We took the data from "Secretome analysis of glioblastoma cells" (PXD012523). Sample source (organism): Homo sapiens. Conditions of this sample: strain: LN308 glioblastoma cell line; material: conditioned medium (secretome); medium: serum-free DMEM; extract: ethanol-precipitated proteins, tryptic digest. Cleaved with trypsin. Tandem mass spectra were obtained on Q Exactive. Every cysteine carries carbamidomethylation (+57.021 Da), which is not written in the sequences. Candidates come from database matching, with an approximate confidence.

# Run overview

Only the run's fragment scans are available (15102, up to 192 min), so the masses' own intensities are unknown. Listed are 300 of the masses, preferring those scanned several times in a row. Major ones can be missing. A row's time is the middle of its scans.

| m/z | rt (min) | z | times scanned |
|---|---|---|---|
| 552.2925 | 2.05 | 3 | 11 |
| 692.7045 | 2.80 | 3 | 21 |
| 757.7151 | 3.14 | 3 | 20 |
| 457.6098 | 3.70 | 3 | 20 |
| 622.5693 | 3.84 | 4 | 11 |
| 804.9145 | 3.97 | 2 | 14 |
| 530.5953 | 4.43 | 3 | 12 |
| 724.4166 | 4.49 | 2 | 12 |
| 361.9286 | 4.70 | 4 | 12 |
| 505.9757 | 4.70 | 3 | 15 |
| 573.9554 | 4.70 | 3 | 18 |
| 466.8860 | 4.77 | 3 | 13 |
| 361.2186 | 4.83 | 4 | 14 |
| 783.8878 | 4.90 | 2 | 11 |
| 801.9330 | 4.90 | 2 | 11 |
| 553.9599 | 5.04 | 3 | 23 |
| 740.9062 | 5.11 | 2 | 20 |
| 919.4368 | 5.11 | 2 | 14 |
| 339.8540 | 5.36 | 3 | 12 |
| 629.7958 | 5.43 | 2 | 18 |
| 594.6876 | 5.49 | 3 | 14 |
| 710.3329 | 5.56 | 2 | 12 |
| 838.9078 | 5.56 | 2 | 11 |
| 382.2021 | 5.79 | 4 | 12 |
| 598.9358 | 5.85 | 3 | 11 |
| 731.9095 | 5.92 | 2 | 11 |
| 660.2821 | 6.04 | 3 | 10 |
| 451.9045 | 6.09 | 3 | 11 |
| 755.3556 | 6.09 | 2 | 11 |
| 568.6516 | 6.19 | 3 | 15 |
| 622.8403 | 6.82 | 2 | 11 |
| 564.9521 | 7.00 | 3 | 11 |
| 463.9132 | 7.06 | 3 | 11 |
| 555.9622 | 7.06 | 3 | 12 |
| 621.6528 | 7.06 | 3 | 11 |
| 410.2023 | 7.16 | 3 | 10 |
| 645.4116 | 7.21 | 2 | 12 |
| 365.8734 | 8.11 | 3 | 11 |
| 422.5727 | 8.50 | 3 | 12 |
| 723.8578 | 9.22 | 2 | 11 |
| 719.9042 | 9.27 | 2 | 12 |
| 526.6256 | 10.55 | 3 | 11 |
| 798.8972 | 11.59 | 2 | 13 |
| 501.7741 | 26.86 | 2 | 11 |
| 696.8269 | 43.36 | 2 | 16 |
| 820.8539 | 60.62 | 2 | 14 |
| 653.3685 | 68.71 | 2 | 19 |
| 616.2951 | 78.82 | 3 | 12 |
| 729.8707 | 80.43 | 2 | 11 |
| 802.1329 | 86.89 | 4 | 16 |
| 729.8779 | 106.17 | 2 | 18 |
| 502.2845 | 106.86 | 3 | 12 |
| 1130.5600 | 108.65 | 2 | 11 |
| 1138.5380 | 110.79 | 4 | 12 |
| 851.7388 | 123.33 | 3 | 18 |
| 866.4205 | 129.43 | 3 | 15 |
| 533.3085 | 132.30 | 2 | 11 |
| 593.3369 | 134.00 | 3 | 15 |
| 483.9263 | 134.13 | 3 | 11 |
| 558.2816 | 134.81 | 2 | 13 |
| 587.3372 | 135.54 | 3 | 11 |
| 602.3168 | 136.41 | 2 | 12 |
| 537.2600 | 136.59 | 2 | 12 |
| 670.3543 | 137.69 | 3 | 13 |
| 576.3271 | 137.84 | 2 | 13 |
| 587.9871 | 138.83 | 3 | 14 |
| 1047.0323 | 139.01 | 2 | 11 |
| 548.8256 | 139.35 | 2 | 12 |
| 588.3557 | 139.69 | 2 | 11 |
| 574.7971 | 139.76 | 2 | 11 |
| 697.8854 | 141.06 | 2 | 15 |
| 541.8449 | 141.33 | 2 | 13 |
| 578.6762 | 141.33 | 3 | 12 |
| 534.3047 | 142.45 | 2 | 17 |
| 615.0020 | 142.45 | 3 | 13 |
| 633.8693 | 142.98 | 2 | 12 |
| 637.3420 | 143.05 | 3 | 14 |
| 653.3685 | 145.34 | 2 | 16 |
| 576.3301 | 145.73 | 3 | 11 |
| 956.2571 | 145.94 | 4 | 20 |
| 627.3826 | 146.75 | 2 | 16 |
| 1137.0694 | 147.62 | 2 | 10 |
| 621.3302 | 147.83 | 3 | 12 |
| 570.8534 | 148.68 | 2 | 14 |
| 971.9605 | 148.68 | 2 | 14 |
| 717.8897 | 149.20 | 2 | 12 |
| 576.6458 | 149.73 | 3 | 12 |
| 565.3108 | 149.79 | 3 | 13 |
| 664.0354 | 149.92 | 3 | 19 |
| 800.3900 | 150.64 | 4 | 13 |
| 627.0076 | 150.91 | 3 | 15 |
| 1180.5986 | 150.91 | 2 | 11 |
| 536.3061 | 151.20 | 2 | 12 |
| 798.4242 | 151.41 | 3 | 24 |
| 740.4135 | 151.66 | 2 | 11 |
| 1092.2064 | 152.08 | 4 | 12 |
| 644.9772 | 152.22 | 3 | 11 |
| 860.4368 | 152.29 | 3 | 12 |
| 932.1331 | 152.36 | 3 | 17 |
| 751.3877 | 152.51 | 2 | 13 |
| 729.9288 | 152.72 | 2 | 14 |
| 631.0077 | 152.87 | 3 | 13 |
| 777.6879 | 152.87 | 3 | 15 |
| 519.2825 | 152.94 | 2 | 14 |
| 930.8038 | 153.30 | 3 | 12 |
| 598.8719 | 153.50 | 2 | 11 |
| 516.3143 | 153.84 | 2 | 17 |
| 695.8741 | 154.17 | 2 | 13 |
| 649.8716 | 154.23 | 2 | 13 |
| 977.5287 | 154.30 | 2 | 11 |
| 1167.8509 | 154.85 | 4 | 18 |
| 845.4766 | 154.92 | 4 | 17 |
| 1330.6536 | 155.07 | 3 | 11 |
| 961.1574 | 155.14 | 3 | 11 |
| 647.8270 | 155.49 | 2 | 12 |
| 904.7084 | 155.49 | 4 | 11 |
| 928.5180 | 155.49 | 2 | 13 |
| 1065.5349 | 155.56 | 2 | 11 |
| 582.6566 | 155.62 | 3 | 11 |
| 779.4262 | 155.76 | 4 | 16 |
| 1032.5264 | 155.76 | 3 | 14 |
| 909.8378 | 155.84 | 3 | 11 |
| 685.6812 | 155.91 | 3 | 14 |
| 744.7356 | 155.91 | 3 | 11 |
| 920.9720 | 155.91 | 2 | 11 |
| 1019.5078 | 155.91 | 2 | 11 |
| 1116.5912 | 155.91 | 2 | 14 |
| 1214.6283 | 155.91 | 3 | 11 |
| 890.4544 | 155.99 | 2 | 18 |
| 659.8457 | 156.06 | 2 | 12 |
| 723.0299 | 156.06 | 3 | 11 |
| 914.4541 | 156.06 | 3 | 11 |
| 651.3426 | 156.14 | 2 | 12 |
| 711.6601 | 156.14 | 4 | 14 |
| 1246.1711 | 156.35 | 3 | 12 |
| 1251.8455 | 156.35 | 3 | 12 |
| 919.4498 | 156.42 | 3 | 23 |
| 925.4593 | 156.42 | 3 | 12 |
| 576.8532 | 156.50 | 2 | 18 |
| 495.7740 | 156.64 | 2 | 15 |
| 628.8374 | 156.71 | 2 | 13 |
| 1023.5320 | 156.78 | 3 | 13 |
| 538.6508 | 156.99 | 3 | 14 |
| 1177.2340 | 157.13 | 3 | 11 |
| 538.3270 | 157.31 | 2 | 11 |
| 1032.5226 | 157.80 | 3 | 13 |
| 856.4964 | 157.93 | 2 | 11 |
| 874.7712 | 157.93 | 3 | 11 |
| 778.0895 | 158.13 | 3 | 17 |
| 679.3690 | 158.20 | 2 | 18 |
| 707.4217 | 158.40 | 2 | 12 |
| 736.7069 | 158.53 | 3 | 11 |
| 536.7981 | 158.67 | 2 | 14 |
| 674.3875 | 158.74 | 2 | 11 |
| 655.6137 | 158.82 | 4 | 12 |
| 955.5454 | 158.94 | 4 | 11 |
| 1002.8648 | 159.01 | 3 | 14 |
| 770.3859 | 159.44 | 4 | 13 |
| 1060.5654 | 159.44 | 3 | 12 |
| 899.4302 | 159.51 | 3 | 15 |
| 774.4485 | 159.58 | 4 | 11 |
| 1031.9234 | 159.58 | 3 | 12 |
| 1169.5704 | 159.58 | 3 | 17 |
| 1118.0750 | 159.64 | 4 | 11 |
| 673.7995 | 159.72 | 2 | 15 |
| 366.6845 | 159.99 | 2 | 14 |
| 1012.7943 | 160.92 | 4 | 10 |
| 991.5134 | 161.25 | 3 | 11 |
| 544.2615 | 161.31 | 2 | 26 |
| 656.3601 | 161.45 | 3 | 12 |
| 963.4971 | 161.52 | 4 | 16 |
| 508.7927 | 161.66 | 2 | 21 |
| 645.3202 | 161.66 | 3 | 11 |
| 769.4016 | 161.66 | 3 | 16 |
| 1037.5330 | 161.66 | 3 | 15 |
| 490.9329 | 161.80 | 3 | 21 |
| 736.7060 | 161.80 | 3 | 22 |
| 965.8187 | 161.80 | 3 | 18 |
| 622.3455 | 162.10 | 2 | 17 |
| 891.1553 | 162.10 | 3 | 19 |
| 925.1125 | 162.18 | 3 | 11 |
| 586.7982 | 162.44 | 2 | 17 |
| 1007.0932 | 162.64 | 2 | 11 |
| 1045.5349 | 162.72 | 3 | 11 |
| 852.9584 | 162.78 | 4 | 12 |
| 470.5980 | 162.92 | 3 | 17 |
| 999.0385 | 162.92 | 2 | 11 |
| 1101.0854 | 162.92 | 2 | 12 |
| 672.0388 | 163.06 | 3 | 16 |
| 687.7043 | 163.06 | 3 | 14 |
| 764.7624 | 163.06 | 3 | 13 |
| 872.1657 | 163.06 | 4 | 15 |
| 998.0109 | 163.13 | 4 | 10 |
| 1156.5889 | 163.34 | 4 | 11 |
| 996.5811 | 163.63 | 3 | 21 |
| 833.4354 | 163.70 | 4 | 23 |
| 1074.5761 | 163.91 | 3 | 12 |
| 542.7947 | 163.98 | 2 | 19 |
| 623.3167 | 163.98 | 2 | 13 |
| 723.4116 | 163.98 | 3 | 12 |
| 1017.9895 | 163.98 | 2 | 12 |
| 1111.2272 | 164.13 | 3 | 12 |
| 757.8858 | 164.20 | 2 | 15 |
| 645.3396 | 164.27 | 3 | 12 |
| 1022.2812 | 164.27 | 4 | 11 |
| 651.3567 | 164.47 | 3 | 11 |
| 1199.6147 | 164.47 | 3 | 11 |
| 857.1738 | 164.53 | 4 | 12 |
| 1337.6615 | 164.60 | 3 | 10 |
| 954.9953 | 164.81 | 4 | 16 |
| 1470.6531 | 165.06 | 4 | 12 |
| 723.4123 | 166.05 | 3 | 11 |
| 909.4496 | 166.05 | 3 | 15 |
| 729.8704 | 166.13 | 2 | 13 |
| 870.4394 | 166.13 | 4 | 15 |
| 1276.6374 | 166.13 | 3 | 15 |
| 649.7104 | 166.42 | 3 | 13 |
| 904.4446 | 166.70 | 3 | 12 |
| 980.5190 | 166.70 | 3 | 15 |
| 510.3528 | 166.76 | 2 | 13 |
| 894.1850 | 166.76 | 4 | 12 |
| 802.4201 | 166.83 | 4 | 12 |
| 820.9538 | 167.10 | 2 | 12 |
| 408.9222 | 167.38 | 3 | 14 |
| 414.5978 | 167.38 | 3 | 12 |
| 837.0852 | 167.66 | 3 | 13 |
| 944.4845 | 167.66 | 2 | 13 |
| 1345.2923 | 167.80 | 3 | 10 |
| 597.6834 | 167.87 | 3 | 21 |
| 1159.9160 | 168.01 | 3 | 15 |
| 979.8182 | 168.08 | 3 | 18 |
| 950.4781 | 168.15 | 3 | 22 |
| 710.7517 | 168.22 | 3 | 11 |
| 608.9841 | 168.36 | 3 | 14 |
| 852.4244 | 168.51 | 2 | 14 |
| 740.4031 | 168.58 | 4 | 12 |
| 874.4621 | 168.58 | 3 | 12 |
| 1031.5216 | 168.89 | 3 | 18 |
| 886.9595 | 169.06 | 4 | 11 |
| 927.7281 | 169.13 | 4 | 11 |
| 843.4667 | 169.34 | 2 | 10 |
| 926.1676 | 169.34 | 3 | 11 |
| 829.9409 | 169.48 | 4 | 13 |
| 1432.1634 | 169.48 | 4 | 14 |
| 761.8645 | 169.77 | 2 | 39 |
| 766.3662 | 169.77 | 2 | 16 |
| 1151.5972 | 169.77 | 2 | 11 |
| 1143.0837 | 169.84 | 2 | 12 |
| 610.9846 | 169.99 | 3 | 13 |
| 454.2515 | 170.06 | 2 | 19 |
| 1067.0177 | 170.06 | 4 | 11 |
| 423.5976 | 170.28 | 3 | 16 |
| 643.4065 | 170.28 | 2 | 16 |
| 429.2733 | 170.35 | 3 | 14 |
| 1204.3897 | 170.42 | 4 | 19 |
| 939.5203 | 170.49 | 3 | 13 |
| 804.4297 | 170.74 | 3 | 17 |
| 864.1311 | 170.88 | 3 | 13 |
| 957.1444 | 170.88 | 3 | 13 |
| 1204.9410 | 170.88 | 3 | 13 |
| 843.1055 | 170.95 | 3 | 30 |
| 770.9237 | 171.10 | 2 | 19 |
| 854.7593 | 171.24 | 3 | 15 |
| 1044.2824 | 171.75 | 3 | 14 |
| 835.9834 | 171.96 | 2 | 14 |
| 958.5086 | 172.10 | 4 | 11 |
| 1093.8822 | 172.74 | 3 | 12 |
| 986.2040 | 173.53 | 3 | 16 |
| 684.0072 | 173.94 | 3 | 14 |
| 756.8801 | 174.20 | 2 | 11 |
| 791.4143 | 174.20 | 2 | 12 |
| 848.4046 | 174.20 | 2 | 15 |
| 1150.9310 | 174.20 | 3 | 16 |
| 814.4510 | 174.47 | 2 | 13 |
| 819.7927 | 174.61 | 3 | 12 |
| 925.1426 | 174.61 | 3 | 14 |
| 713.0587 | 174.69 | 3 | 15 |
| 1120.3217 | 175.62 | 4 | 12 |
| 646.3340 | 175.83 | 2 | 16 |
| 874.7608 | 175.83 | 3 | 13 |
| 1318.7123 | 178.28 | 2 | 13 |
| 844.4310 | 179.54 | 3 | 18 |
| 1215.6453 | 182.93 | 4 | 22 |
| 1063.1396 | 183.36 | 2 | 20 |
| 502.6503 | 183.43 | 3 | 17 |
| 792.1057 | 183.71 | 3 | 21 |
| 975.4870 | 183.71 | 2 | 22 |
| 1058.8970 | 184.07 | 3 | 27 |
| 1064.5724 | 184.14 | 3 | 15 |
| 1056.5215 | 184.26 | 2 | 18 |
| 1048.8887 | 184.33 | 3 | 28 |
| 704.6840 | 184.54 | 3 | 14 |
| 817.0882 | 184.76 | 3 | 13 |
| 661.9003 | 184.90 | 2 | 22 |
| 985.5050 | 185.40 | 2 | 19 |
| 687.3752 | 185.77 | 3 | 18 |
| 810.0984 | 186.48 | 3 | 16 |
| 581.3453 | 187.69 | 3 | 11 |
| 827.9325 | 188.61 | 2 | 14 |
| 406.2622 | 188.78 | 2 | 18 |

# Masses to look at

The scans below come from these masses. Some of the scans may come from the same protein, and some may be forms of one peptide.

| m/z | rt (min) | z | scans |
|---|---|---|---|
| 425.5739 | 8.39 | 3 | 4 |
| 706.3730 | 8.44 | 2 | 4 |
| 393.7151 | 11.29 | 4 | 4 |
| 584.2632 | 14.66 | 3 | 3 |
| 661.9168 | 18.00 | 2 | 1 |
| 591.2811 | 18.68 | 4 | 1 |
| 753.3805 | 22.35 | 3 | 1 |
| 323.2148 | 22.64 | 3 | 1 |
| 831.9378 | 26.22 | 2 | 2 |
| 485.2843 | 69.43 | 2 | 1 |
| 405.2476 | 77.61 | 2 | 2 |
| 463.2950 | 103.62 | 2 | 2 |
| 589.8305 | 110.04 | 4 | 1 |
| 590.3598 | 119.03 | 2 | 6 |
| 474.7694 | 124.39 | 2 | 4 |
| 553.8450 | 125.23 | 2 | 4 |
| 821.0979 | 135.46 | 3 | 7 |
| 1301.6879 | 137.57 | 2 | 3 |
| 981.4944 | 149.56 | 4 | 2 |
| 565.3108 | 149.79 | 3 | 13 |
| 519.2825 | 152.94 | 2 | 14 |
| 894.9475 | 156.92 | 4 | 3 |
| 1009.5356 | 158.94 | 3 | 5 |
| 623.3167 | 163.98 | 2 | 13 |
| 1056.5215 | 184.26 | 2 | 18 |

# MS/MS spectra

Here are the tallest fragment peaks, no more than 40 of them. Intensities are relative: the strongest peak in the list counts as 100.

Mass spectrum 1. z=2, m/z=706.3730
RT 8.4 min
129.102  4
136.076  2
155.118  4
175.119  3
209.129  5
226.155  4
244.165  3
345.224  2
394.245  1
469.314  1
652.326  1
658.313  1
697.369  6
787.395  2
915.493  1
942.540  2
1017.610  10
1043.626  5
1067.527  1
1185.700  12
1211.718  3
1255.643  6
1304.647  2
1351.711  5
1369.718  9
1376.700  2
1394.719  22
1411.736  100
Labelled peaks: 175.12 y1, 345.22 y3, 1067.53 b9, 697.37 p-18^2, 1411.74 p
Candidates:
1) SRERPSQPEGLR | 0.60

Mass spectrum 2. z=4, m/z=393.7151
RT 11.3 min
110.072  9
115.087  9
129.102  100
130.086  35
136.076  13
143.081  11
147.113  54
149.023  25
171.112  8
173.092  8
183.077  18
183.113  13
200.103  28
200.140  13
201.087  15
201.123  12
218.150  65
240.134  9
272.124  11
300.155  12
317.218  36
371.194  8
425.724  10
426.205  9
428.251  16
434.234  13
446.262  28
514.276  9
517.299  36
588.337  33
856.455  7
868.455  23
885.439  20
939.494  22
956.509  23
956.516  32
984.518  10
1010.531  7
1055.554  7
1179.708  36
Labelled peaks: 147.11 y1, 218.15 y2, 317.22 y3, 446.26 y4, 517.30 y5, 588.34 y6, 200.10 b2, 885.44 b8, 984.52 b9, 1055.55 b10, 129.10 y1-18, 130.09 y1-17, 200.14 y2-18, 201.12 y2-17, 428.25 y4-18, 183.08 b2-17, 956.52 a9, 115.09 int(AA-28), 143.08 int(AA), 171.11 int(VA), 173.09 int(AE-28), 201.09 int(AE), 272.12 int(AAE), 300.16 int(EVA), 371.19 int(EVAA)
Candidates:
1) AQKADKNEVAAEVAK | 0.99

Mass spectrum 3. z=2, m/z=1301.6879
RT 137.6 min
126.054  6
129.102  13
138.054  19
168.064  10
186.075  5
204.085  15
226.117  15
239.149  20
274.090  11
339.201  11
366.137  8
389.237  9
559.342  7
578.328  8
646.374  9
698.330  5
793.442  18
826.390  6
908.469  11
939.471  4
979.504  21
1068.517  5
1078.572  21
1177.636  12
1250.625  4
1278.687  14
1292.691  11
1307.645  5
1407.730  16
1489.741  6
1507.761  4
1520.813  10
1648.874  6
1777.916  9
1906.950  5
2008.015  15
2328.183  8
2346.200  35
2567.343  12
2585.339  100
Labelled peaks: nothing assigned
Candidates: not identified

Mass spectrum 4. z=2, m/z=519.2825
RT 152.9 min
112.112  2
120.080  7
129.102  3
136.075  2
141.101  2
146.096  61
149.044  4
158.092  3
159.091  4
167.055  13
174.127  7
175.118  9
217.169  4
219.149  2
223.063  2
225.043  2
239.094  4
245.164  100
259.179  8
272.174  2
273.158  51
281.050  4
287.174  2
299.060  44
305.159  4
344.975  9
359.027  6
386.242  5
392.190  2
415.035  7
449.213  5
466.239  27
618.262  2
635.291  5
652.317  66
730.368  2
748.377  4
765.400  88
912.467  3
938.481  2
Labelled peaks: 175.12 y1, 466.24 y4, 652.32 y5, 765.40 y6, 912.47 y7, 273.16 b2, 386.24 b3, 158.09 y1-17, 305.16 y2-17, 392.19 y3-17, 449.21 y4-17, 635.29 y5-17, 748.38 y6-17, 245.16 a2, 120.08 Imm-F, 159.09 Imm-W
Candidates:
1) (+26.02)-VFLWGSFR | 0.85

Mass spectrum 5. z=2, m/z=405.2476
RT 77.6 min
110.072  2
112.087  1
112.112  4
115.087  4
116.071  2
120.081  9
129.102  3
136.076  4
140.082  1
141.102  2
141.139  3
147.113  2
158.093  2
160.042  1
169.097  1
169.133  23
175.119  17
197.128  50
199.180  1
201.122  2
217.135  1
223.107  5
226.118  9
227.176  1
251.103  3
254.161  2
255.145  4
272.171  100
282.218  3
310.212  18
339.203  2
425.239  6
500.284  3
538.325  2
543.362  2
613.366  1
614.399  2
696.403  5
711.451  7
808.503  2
Labelled peaks: 175.12 y1, 500.28 y4, 613.37 y5, 197.13 b2, 310.21 b3, 158.09 y1-17, 169.13 a2, 282.22 a3, 112.09 Imm-R-17
Candidates:
1) PVIPEVR | 0.50

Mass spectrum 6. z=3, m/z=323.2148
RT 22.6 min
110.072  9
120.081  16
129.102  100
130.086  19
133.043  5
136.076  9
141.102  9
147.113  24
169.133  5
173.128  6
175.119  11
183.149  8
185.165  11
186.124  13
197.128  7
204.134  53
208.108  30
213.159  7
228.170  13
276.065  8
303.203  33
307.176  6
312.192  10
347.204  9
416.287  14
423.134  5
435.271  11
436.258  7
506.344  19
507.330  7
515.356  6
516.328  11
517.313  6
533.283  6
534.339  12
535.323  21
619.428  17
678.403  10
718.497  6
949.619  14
Labelled peaks: 147.11 y1, 204.13 y2, 303.20 y3, 416.29 y4, 515.36 y5, 129.10 y1-18, 130.09 y1-17, 186.12 y2-18, 208.11 b2-18, 307.18 b3-18, 435.27 b4-18, 436.26 b4-17, 534.34 b5-18, 535.32 b5-17
Candidates:
1) QPVKVLVGK | 0.99

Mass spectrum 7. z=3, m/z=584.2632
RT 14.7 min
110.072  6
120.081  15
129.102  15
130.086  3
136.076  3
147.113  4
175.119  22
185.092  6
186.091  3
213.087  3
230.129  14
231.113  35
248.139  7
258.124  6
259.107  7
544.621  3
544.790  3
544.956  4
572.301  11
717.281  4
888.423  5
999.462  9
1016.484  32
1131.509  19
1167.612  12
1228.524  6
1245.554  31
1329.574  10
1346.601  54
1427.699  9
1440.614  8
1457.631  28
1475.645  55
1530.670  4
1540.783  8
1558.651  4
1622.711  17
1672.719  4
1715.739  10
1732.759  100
Labelled peaks: 175.12 y1, 888.42 y6, 1016.48 y7, 1131.51 y8, 1245.55 y9, 1346.60 y10, 1475.65 y11, 1622.71 y12, 999.46 y7-17, 1228.52 y9-17, 1329.57 y10-17, 1457.63 y11-18, 258.12 b2-18, 259.11 b2-17, 717.28 b6-18, 1558.65 b12-18, 248.14 a2, 110.07 Imm-H, 120.08 Imm-F, 136.08 Imm-Y
Candidates:
1) QFETNDQCRPYHR | 0.99

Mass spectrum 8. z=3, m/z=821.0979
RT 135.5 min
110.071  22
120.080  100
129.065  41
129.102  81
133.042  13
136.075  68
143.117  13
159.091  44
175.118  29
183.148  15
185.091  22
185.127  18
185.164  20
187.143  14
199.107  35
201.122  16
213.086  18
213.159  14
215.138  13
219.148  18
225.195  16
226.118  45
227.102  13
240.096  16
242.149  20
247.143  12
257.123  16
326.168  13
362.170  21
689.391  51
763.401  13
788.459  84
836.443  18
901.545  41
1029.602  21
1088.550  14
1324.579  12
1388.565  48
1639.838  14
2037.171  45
Labelled peaks: 175.12 y1, 689.39 y6, 788.46 y7, 901.55 y8, 1029.60 y9, 247.14 b2, 362.17 b3, 219.15 a2, 120.08 Imm-F, 159.09 Imm-W
Candidates:
1) VFDWIEANLSEQQIVSNTLVR | 0.90

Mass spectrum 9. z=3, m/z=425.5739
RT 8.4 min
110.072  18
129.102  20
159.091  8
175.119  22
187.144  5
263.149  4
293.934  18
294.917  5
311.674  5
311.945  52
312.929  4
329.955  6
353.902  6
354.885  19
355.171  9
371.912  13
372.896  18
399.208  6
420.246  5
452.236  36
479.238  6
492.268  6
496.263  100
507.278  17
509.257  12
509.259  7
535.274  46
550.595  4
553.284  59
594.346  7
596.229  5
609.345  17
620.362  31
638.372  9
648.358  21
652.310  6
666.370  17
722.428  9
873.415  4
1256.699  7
Labelled peaks: 175.12 y1, 399.21 y3, 496.26 y4, 609.35 y5, 722.43 y6, 452.24 b4, 553.28 b5, 666.37 b6, 479.24 y4-17, 535.27 b5-18, 648.36 b6-18, 638.37 a6, 110.07 Imm-H
Candidates:
1) RASHTLLPSHR | 0.99

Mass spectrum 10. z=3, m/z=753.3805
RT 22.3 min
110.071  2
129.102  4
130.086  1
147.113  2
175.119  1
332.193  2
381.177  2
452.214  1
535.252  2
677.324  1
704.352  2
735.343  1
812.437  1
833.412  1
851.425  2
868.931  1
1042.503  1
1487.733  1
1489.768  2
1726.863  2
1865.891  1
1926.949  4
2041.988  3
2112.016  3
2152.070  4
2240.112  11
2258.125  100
Labelled peaks: 147.11 y1, 332.19 y4, 851.43 y9, 812.44 b7, 704.35 b13^2, 1726.86 b16, 1926.95 b18, 2112.02 b21, 129.10 y1-18, 130.09 y1-17, 833.41 y9-18, 2258.13 p, 110.07 Imm-H
Candidates:
1) SSRPIRDSSGNLHGYVAEGGAK | 0.60

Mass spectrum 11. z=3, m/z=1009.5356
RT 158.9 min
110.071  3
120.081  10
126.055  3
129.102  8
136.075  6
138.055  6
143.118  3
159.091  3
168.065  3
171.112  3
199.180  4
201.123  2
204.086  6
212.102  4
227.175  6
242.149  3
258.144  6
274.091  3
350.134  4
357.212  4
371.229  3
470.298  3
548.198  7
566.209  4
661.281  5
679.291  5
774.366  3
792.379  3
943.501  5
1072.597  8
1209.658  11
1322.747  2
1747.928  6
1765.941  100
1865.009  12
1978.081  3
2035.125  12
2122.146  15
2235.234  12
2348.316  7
Labelled peaks: 1072.60 y10, 1209.66 y11, 1322.75 y12, 1765.94 y17, 1865.01 y18, 1978.08 y19, 2035.13 y20, 2122.15 y21, 2235.23 y22, 2348.32 y23, 566.21 b5, 679.29 b6, 792.38 b7, 1747.93 y17-18, 548.20 b5-18, 661.28 b6-18, 774.37 b7-18, 143.12 int(GL-28), 171.11 int(GL), 199.18 int(II-28), 201.12 int(LS), 227.18 int(II), 258.14 int(LSG), 350.13 int(SFD), 357.21 int(SGLV), 371.23 int(ILSG), 110.07 Imm-H, 120.08 Imm-F
Candidates:
1) ESSFDIILSGLVPGSTTLHSAEILAEIAR | 0.90

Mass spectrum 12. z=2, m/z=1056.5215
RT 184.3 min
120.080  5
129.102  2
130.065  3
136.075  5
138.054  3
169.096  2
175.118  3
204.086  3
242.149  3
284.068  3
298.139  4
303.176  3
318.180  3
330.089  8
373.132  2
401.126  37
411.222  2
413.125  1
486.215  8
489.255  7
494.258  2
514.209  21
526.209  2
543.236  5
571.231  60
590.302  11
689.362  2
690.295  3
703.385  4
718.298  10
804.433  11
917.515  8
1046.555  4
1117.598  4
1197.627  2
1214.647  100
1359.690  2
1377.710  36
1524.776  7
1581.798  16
Labelled peaks: 175.12 y1, 303.18 y2, 489.26 y3, 590.30 y4, 703.39 y5, 804.43 y6, 917.52 y7, 1046.56 y8, 1117.60 y9, 1214.65 y10, 1377.71 y11, 689.36 y11^2, 1524.78 y12, 1581.80 y13, 1197.63 y10-17, 1359.69 y11-18, 169.10 int(PA), 242.15 int(ALG), 298.14 int(PAE), 318.18 int(LGF), 411.22 int(PAEI), 120.08 Imm-F, 136.08 Imm-Y
Candidates:
1) CWALGFYPAEITLTWQR | 0.95

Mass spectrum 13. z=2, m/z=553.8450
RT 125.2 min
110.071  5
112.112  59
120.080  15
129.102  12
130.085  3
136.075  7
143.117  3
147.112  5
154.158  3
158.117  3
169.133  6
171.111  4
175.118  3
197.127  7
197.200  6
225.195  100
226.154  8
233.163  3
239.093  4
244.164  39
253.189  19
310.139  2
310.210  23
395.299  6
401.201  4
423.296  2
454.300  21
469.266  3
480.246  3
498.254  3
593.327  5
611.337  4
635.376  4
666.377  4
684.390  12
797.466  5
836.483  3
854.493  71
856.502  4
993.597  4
Labelled peaks: 147.11 y1, 244.16 y2, 454.30 y4, 684.39 y6, 797.47 y7, 854.49 y8, 253.19 b2, 310.21 b3, 423.30 b4, 129.10 y1-18, 130.09 y1-17, 226.15 y2-18, 666.38 y6-18, 836.48 y8-18, 635.38 b6-18, 112.11 a1, 225.20 a2, 395.30 a4, 143.12 int(LG-28), 171.11 int(LG), 401.20 int(GIET)
Candidates:
1) (+26.02)-LLGIETPLPK | 0.55

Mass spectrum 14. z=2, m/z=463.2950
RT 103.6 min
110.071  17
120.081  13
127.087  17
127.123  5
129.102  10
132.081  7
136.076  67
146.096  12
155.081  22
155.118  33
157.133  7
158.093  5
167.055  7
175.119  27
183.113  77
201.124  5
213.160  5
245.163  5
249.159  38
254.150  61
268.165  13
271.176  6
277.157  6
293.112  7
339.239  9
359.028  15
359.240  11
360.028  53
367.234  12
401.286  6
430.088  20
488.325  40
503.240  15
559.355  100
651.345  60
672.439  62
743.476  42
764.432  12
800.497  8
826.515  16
Labelled peaks: 175.12 y1, 401.29 y3, 559.36 y5, 672.44 y6, 743.48 y7, 800.50 y8, 183.11 b2, 254.15 b3, 367.23 b4, 158.09 y1-17, 271.18 y2-17, 155.12 a2, 339.24 a4, 201.12 int(SL)
Candidates:
1) (+26.02)-VGALASLIR | 0.85

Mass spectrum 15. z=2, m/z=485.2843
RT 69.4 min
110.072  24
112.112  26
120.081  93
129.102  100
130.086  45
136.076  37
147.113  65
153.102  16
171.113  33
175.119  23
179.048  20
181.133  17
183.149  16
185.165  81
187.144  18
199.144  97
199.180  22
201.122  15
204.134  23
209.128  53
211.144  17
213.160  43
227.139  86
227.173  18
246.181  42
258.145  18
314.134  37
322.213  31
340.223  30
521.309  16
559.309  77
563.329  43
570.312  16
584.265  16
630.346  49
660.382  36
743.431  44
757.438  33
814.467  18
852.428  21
Labelled peaks: 147.11 y1, 246.18 y2, 559.31 y5, 630.35 y6, 743.43 y7, 227.14 b2, 340.22 b3, 129.10 y1-18, 130.09 y1-17, 209.13 b2-18, 322.21 b3-18, 112.11 a1, 199.14 a2, 201.12 int(SL), 314.13 int(PTD)
Candidates:
1) (+26.02)-ISLAPTDVK | 0.85

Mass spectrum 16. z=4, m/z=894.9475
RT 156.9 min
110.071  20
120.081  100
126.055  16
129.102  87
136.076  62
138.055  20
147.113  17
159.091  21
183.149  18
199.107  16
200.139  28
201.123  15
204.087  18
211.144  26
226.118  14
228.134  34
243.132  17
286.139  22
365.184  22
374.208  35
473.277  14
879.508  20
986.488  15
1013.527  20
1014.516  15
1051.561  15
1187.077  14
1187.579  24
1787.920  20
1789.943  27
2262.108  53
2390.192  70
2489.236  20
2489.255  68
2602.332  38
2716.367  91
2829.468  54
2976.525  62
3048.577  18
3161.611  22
Labelled peaks: 147.11 y1, 365.18 y3, 1051.56 y17^2, 2262.11 y18, 2390.19 y19, 2489.24 y20, 2602.33 y21, 2716.37 y22, 2829.47 y23, 2976.53 y24, 3161.61 y26, 286.14 b3, 129.10 y1-18, 986.49 y16-17^2, 1187.08 y19-17^2, 183.15 int(PL-28), 200.14 int(LN-28), 211.14 int(PL), 228.13 int(LN), 374.21 int(PLY), 120.08 Imm-F, 136.08 Imm-Y, 1187.58 y19-17^2 13C
Candidates:
1) GDLENAFLNLVQCIQNKPLYFADRLYDSMK as its M+1 isotope | 0.90

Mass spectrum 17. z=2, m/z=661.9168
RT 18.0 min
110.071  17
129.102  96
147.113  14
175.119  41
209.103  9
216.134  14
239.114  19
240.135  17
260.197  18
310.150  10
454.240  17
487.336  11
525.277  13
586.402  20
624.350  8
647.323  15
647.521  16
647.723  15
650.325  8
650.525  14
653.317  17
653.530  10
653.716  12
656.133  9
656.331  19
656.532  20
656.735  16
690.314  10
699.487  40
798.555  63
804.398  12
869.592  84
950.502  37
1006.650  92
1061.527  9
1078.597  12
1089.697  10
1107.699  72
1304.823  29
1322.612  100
Labelled peaks: 175.12 y1, 487.34 y4, 586.40 y5, 699.49 y6, 798.56 y7, 869.59 y8, 1006.65 y9, 1107.70 y10, 216.13 b2, 454.24 b4, 525.28 b5, 624.35 b6, 1089.70 y10-18, 209.10 int(HA), 239.11 int(TH), 310.15 int(THA), 110.07 Imm-H
Candidates:
1) SKTHAVLVALKR | 0.99

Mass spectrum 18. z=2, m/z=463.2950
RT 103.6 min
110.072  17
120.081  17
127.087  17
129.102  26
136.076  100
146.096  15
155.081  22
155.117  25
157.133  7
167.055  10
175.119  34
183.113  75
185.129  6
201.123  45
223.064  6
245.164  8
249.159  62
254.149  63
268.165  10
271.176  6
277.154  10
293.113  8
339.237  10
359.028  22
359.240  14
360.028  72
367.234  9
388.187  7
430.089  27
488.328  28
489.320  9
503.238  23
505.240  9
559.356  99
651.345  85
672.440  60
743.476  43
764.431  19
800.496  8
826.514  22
Same precursor as scan 14 and at about the same time. Recurring here: scan 14's b2, b3, b4, y1, y5, y6, y7 and y8.
Labelled peaks: 175.12 y1, 559.36 y5, 672.44 y6, 743.48 y7, 800.50 y8, 183.11 b2, 254.15 b3, 367.23 b4, 271.18 y2-17, 155.12 a2, 339.24 a4
Candidates:
1) (+26.02)-VGALASLIR | 0.85

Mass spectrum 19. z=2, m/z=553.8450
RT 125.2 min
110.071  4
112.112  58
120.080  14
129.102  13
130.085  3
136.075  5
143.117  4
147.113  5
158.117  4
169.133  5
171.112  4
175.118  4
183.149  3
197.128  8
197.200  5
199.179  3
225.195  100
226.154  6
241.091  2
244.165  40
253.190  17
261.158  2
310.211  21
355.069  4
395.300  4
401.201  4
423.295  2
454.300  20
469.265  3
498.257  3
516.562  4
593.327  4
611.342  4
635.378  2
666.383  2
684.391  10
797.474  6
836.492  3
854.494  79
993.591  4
Labelled peaks: 147.11 y1, 244.17 y2, 454.30 y4, 684.39 y6, 797.47 y7, 854.49 y8, 253.19 b2, 310.21 b3, 423.30 b4, 129.10 y1-18, 130.09 y1-17, 226.15 y2-18, 666.38 y6-18, 635.38 b6-18, 112.11 a1, 225.20 a2, 395.30 a4, 143.12 int(LG-28), 171.11 int(LG), 401.20 int(GIET)
Candidates:
1) (+26.02)-LLGIETPLPK | 0.45

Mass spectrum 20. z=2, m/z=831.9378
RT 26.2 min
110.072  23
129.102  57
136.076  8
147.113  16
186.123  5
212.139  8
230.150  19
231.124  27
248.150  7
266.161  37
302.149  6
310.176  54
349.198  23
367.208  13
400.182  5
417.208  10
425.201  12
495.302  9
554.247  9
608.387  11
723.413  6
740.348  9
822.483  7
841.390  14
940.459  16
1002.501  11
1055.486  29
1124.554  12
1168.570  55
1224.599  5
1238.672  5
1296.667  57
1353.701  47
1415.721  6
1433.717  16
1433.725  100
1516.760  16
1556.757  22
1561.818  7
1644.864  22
Labelled peaks: 147.11 y1, 310.18 y2, 425.20 y3, 554.25 y4, 740.35 y6, 841.39 y7, 940.46 y8, 1055.49 y9, 1168.57 y10, 1296.67 y11, 1433.73 y12, 1561.82 y13, 230.15 b2, 367.21 b3, 495.30 b4, 608.39 b5, 723.41 b6, 822.48 b7, 1238.67 b11, 1353.70 b12, 1516.76 b13, 129.10 y1-18, 1415.72 y12-18, 212.14 b2-18, 349.20 b3-18, 266.16 int(KH), 110.07 Imm-H, 136.08 Imm-Y
Candidates:
1) TKHKLDVTSVEDYK | 0.99

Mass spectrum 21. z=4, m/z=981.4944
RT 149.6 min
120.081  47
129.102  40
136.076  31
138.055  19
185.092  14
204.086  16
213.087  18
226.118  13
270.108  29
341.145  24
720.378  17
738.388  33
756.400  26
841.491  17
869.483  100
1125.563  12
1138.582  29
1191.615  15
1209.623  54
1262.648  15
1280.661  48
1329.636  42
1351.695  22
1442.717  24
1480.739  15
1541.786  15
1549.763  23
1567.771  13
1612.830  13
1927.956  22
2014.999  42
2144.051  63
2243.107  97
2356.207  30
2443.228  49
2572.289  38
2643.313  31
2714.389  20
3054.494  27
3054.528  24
Labelled peaks: 1329.64 y12, 1442.72 y13, 1541.79 y14, 1612.83 y15, 1927.96 y18, 2015.00 y19, 2144.05 y20, 2243.11 y21, 2356.21 y22, 2443.23 y23, 2572.29 y24, 2643.31 y25, 3054.49 y30, 756.40 b8, 869.48 b9, 1138.58 b12, 1209.62 b13, 1280.66 b14, 1351.70 b15, 1480.74 b16, 1567.77 b17, 129.10 y1-18, 738.39 b8-18, 1262.65 b14-18, 1549.76 b17-18, 841.49 a9, 185.09 int(PD-28), 213.09 int(PD), 226.12 int(GPA), 270.11 int(PDG), 341.15 int(PDGA), 120.08 Imm-F
Candidates:
1) RTGPAATTLPDGAAAESLVESSEVAVIGFFKDVESDSAK | 0.90

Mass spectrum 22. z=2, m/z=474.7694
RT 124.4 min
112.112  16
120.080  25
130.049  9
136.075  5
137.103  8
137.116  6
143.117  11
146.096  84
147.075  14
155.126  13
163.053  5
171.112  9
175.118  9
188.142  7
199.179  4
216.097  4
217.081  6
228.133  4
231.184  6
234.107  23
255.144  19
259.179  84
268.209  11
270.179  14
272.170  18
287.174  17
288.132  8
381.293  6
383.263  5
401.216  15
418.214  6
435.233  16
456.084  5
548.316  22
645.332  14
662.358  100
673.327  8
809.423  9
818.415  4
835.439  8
Labelled peaks: 175.12 y1, 272.17 y2, 435.23 y3, 548.32 y4, 662.36 y5, 809.42 y6, 287.17 b2, 401.22 b3, 255.14 y2-17, 645.33 y5-17, 112.11 a1, 259.18 a2, 228.13 int(NL), 120.08 Imm-F, 136.08 Imm-Y
Candidates:
1) (+26.02)-IFNLYPR | 0.65

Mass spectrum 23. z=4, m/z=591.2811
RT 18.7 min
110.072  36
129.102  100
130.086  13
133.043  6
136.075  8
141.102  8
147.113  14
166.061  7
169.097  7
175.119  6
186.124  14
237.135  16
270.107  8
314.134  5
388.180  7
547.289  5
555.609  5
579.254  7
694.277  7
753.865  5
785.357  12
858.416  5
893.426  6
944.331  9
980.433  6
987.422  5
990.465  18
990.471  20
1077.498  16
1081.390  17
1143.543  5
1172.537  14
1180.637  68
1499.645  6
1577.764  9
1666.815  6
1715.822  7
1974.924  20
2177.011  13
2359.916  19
Labelled peaks: 147.11 y1, 579.25 y5, 694.28 y6, 893.43 y8, 990.47 y9, 1077.50 y10, 753.87 y15^2, 1577.76 y16, 1974.92 y19, 2177.01 y21, 186.12 b2, 388.18 b4, 785.36 b7, 1172.54 b12, 129.10 y1-18, 130.09 y1-17, 169.10 b2-17, 110.07 Imm-H, 133.04 Imm-C(cam), 136.08 Imm-Y
Candidates:
1) GKSDPYHATSGALSPAKDCGSQK | 0.99

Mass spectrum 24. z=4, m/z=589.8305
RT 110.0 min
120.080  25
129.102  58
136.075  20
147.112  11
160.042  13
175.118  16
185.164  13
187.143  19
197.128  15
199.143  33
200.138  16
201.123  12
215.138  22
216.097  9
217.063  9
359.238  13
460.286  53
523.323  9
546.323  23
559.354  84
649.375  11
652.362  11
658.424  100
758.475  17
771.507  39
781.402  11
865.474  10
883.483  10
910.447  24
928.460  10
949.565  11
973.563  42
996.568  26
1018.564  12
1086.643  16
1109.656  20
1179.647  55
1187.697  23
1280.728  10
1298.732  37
Labelled peaks: 147.11 y1, 546.32 y5, 758.48 y7, 973.56 y9, 1086.64 y10, 1187.70 y11, 928.46 b8, 129.10 y1-18, 1298.73 y12-17, 649.38 y12-18^2, 523.32 b5-18, 652.36 b6-18, 781.40 b7-18, 910.45 b8-18, 215.14 a2
Candidates:
1) ELAKVEEEIQTLSQVLAAKEK | 0.90

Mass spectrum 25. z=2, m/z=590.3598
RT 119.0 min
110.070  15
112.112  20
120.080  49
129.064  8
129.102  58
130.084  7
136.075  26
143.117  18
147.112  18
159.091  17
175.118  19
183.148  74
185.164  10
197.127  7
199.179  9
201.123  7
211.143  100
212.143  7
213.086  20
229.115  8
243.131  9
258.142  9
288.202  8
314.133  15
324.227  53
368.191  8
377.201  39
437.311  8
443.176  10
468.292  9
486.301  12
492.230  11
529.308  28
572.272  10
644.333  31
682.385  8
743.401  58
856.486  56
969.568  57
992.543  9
Labelled peaks: 175.12 y1, 529.31 y5, 644.33 y6, 743.40 y7, 856.49 y8, 969.57 y9, 211.14 b2, 324.23 b3, 437.31 b4, 112.11 a1, 183.15 a2, 201.12 int(TV), 258.14 int(TVG)
Candidates:
1) (+26.02)-LALLVDTVGPR | 0.85

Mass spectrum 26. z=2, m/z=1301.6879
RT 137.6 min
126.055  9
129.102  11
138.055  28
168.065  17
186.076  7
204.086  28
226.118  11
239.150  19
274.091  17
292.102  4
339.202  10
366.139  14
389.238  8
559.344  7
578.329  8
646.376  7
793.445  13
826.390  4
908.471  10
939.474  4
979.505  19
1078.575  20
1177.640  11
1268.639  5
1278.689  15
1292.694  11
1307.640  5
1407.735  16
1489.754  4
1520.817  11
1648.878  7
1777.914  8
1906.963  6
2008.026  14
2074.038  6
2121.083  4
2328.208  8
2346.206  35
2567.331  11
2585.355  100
Labelled peaks: nothing assigned
Candidates: unknown

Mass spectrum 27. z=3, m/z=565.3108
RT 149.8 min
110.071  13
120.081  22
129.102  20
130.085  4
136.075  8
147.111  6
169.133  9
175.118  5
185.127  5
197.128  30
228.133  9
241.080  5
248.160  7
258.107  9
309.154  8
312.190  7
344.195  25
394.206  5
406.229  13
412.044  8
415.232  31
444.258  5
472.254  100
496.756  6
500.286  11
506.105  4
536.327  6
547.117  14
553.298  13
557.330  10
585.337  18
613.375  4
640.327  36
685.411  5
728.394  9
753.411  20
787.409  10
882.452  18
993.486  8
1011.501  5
Labelled peaks: 147.11 y1, 248.16 y2, 406.23 y4, 553.30 y5, 640.33 y6, 753.41 y7, 882.45 y8, 197.13 b2, 344.20 b3, 415.23 b4, 472.25 b5, 585.34 b6, 129.10 y1-18, 130.09 y1-17, 993.49 y9-17, 496.76 y9-18^2, 169.13 a2, 444.26 a5, 228.13 int(VQ), 258.11 int(QE), 120.08 Imm-F
Candidates:
1) (+26.02)-LGFAGLVQEISFGTTK | 0.90

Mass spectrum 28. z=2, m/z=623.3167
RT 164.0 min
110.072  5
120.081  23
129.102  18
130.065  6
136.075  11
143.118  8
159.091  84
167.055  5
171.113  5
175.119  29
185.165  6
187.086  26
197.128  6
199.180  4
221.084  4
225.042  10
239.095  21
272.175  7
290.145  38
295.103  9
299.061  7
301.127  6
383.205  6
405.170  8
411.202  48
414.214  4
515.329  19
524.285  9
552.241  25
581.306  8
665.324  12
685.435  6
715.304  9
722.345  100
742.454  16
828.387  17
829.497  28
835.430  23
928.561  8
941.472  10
Labelled peaks: 175.12 y1, 290.15 y2, 405.17 y3, 552.24 y4, 665.32 y5, 722.35 y6, 835.43 y7, 411.20 b3, 524.29 b4, 581.31 b5, 197.13 a2, 383.21 a3, 143.12 int(LG-28), 171.11 int(LG), 120.08 Imm-F, 159.09 Imm-W
Candidates:
1) (-17.03)-QIWLGLFDDR | 0.99

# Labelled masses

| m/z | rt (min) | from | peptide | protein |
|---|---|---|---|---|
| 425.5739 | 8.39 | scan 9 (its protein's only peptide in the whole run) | RASHTLLPSHR | ACIN1 (rests on one peptide) |
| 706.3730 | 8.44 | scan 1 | SRERPSQPEGLR (uncertain) | EIF4G1, if the peptide is right |
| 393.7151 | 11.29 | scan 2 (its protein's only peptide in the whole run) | AQKADKNEVAAEVAK | MARS1 (rests on one peptide) |
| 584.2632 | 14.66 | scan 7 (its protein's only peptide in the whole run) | QFETNDQCRPYHR | SLC26A2 (rests on one peptide) |
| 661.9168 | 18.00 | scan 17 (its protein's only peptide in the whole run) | SKTHAVLVALKR | PSMA1 (rests on one peptide) |
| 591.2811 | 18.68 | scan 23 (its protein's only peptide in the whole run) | GKSDPYHATSGALSPAKDCGSQK | GJA1 (rests on one peptide) |
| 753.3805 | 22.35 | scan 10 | SSRPIRDSSGNLHGYVAEGGAK (uncertain) | ALDH16A1, if the peptide is right |
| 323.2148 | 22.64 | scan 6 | QPVKVLVGK | P4HB |
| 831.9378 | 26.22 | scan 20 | TKHKLDVTSVEDYK | CCT5 |
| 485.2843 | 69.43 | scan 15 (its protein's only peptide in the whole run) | (+26.02)-ISLAPTDVK | ATXN2L (rests on one peptide) |
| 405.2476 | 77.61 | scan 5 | PVIPEVR (uncertain) | - |
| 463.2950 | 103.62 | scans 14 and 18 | (+26.02)-VGALASLIR | CPQ |
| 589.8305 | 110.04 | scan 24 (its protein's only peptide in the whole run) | ELAKVEEEIQTLSQVLAAKEK | TPD52 (rests on one peptide) |
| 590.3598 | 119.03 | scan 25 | (+26.02)-LALLVDTVGPR | CPQ |
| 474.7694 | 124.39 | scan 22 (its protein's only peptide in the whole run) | (+26.02)-IFNLYPR (uncertain) | DPYSL3 (or a close relative), if the peptide is right (rests on one peptide) |
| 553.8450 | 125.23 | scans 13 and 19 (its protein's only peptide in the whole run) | (+26.02)-LLGIETPLPK (uncertain) | ICAM1, if the peptide is right (rests on one peptide) |
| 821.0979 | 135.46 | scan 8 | VFDWIEANLSEQQIVSNTLVR | EIF4G1 |
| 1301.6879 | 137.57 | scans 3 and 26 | unknown | - |
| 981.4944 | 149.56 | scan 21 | RTGPAATTLPDGAAAESLVESSEVAVIGFFKDVESDSAK | P4HB |
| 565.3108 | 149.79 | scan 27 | (+26.02)-LGFAGLVQEISFGTTK | CCT5 |
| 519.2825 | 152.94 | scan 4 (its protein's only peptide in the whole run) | (+26.02)-VFLWGSFR | RCC1 (rests on one peptide) |
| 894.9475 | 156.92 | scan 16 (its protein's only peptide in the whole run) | GDLENAFLNLVQCIQNKPLYFADRLYDSMK as its M+1 isotope | ANXA2 (rests on one peptide) |
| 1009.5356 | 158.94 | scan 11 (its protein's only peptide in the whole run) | ESSFDIILSGLVPGSTTLHSAEILAEIAR | CIAPIN1 (rests on one peptide) |
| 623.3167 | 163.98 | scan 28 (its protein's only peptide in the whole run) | (-17.03)-QIWLGLFDDR | AGFG1 (rests on one peptide) |
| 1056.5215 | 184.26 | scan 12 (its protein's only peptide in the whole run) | CWALGFYPAEITLTWQR | HLA-A (or a close relative) (rests on one peptide) |

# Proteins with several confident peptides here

- Scans 6 and 21: 2 peptides of Protein disulfide-isomerase (P4HB, P07237). These scans cover residues 132-170 and 367-375 of its 508 residues.
- Scans 14, 18 and 25: 2 peptides of Carboxypeptidase Q (CPQ, Q9Y646). These scans cover residues 67-77 and 197-205 of its 472 residues.
- Scans 20 and 27: 2 peptides of T-complex protein 1 subunit epsilon (CCT5, P48643). These scans cover residues 262-275 and 353-368 of its 541 residues.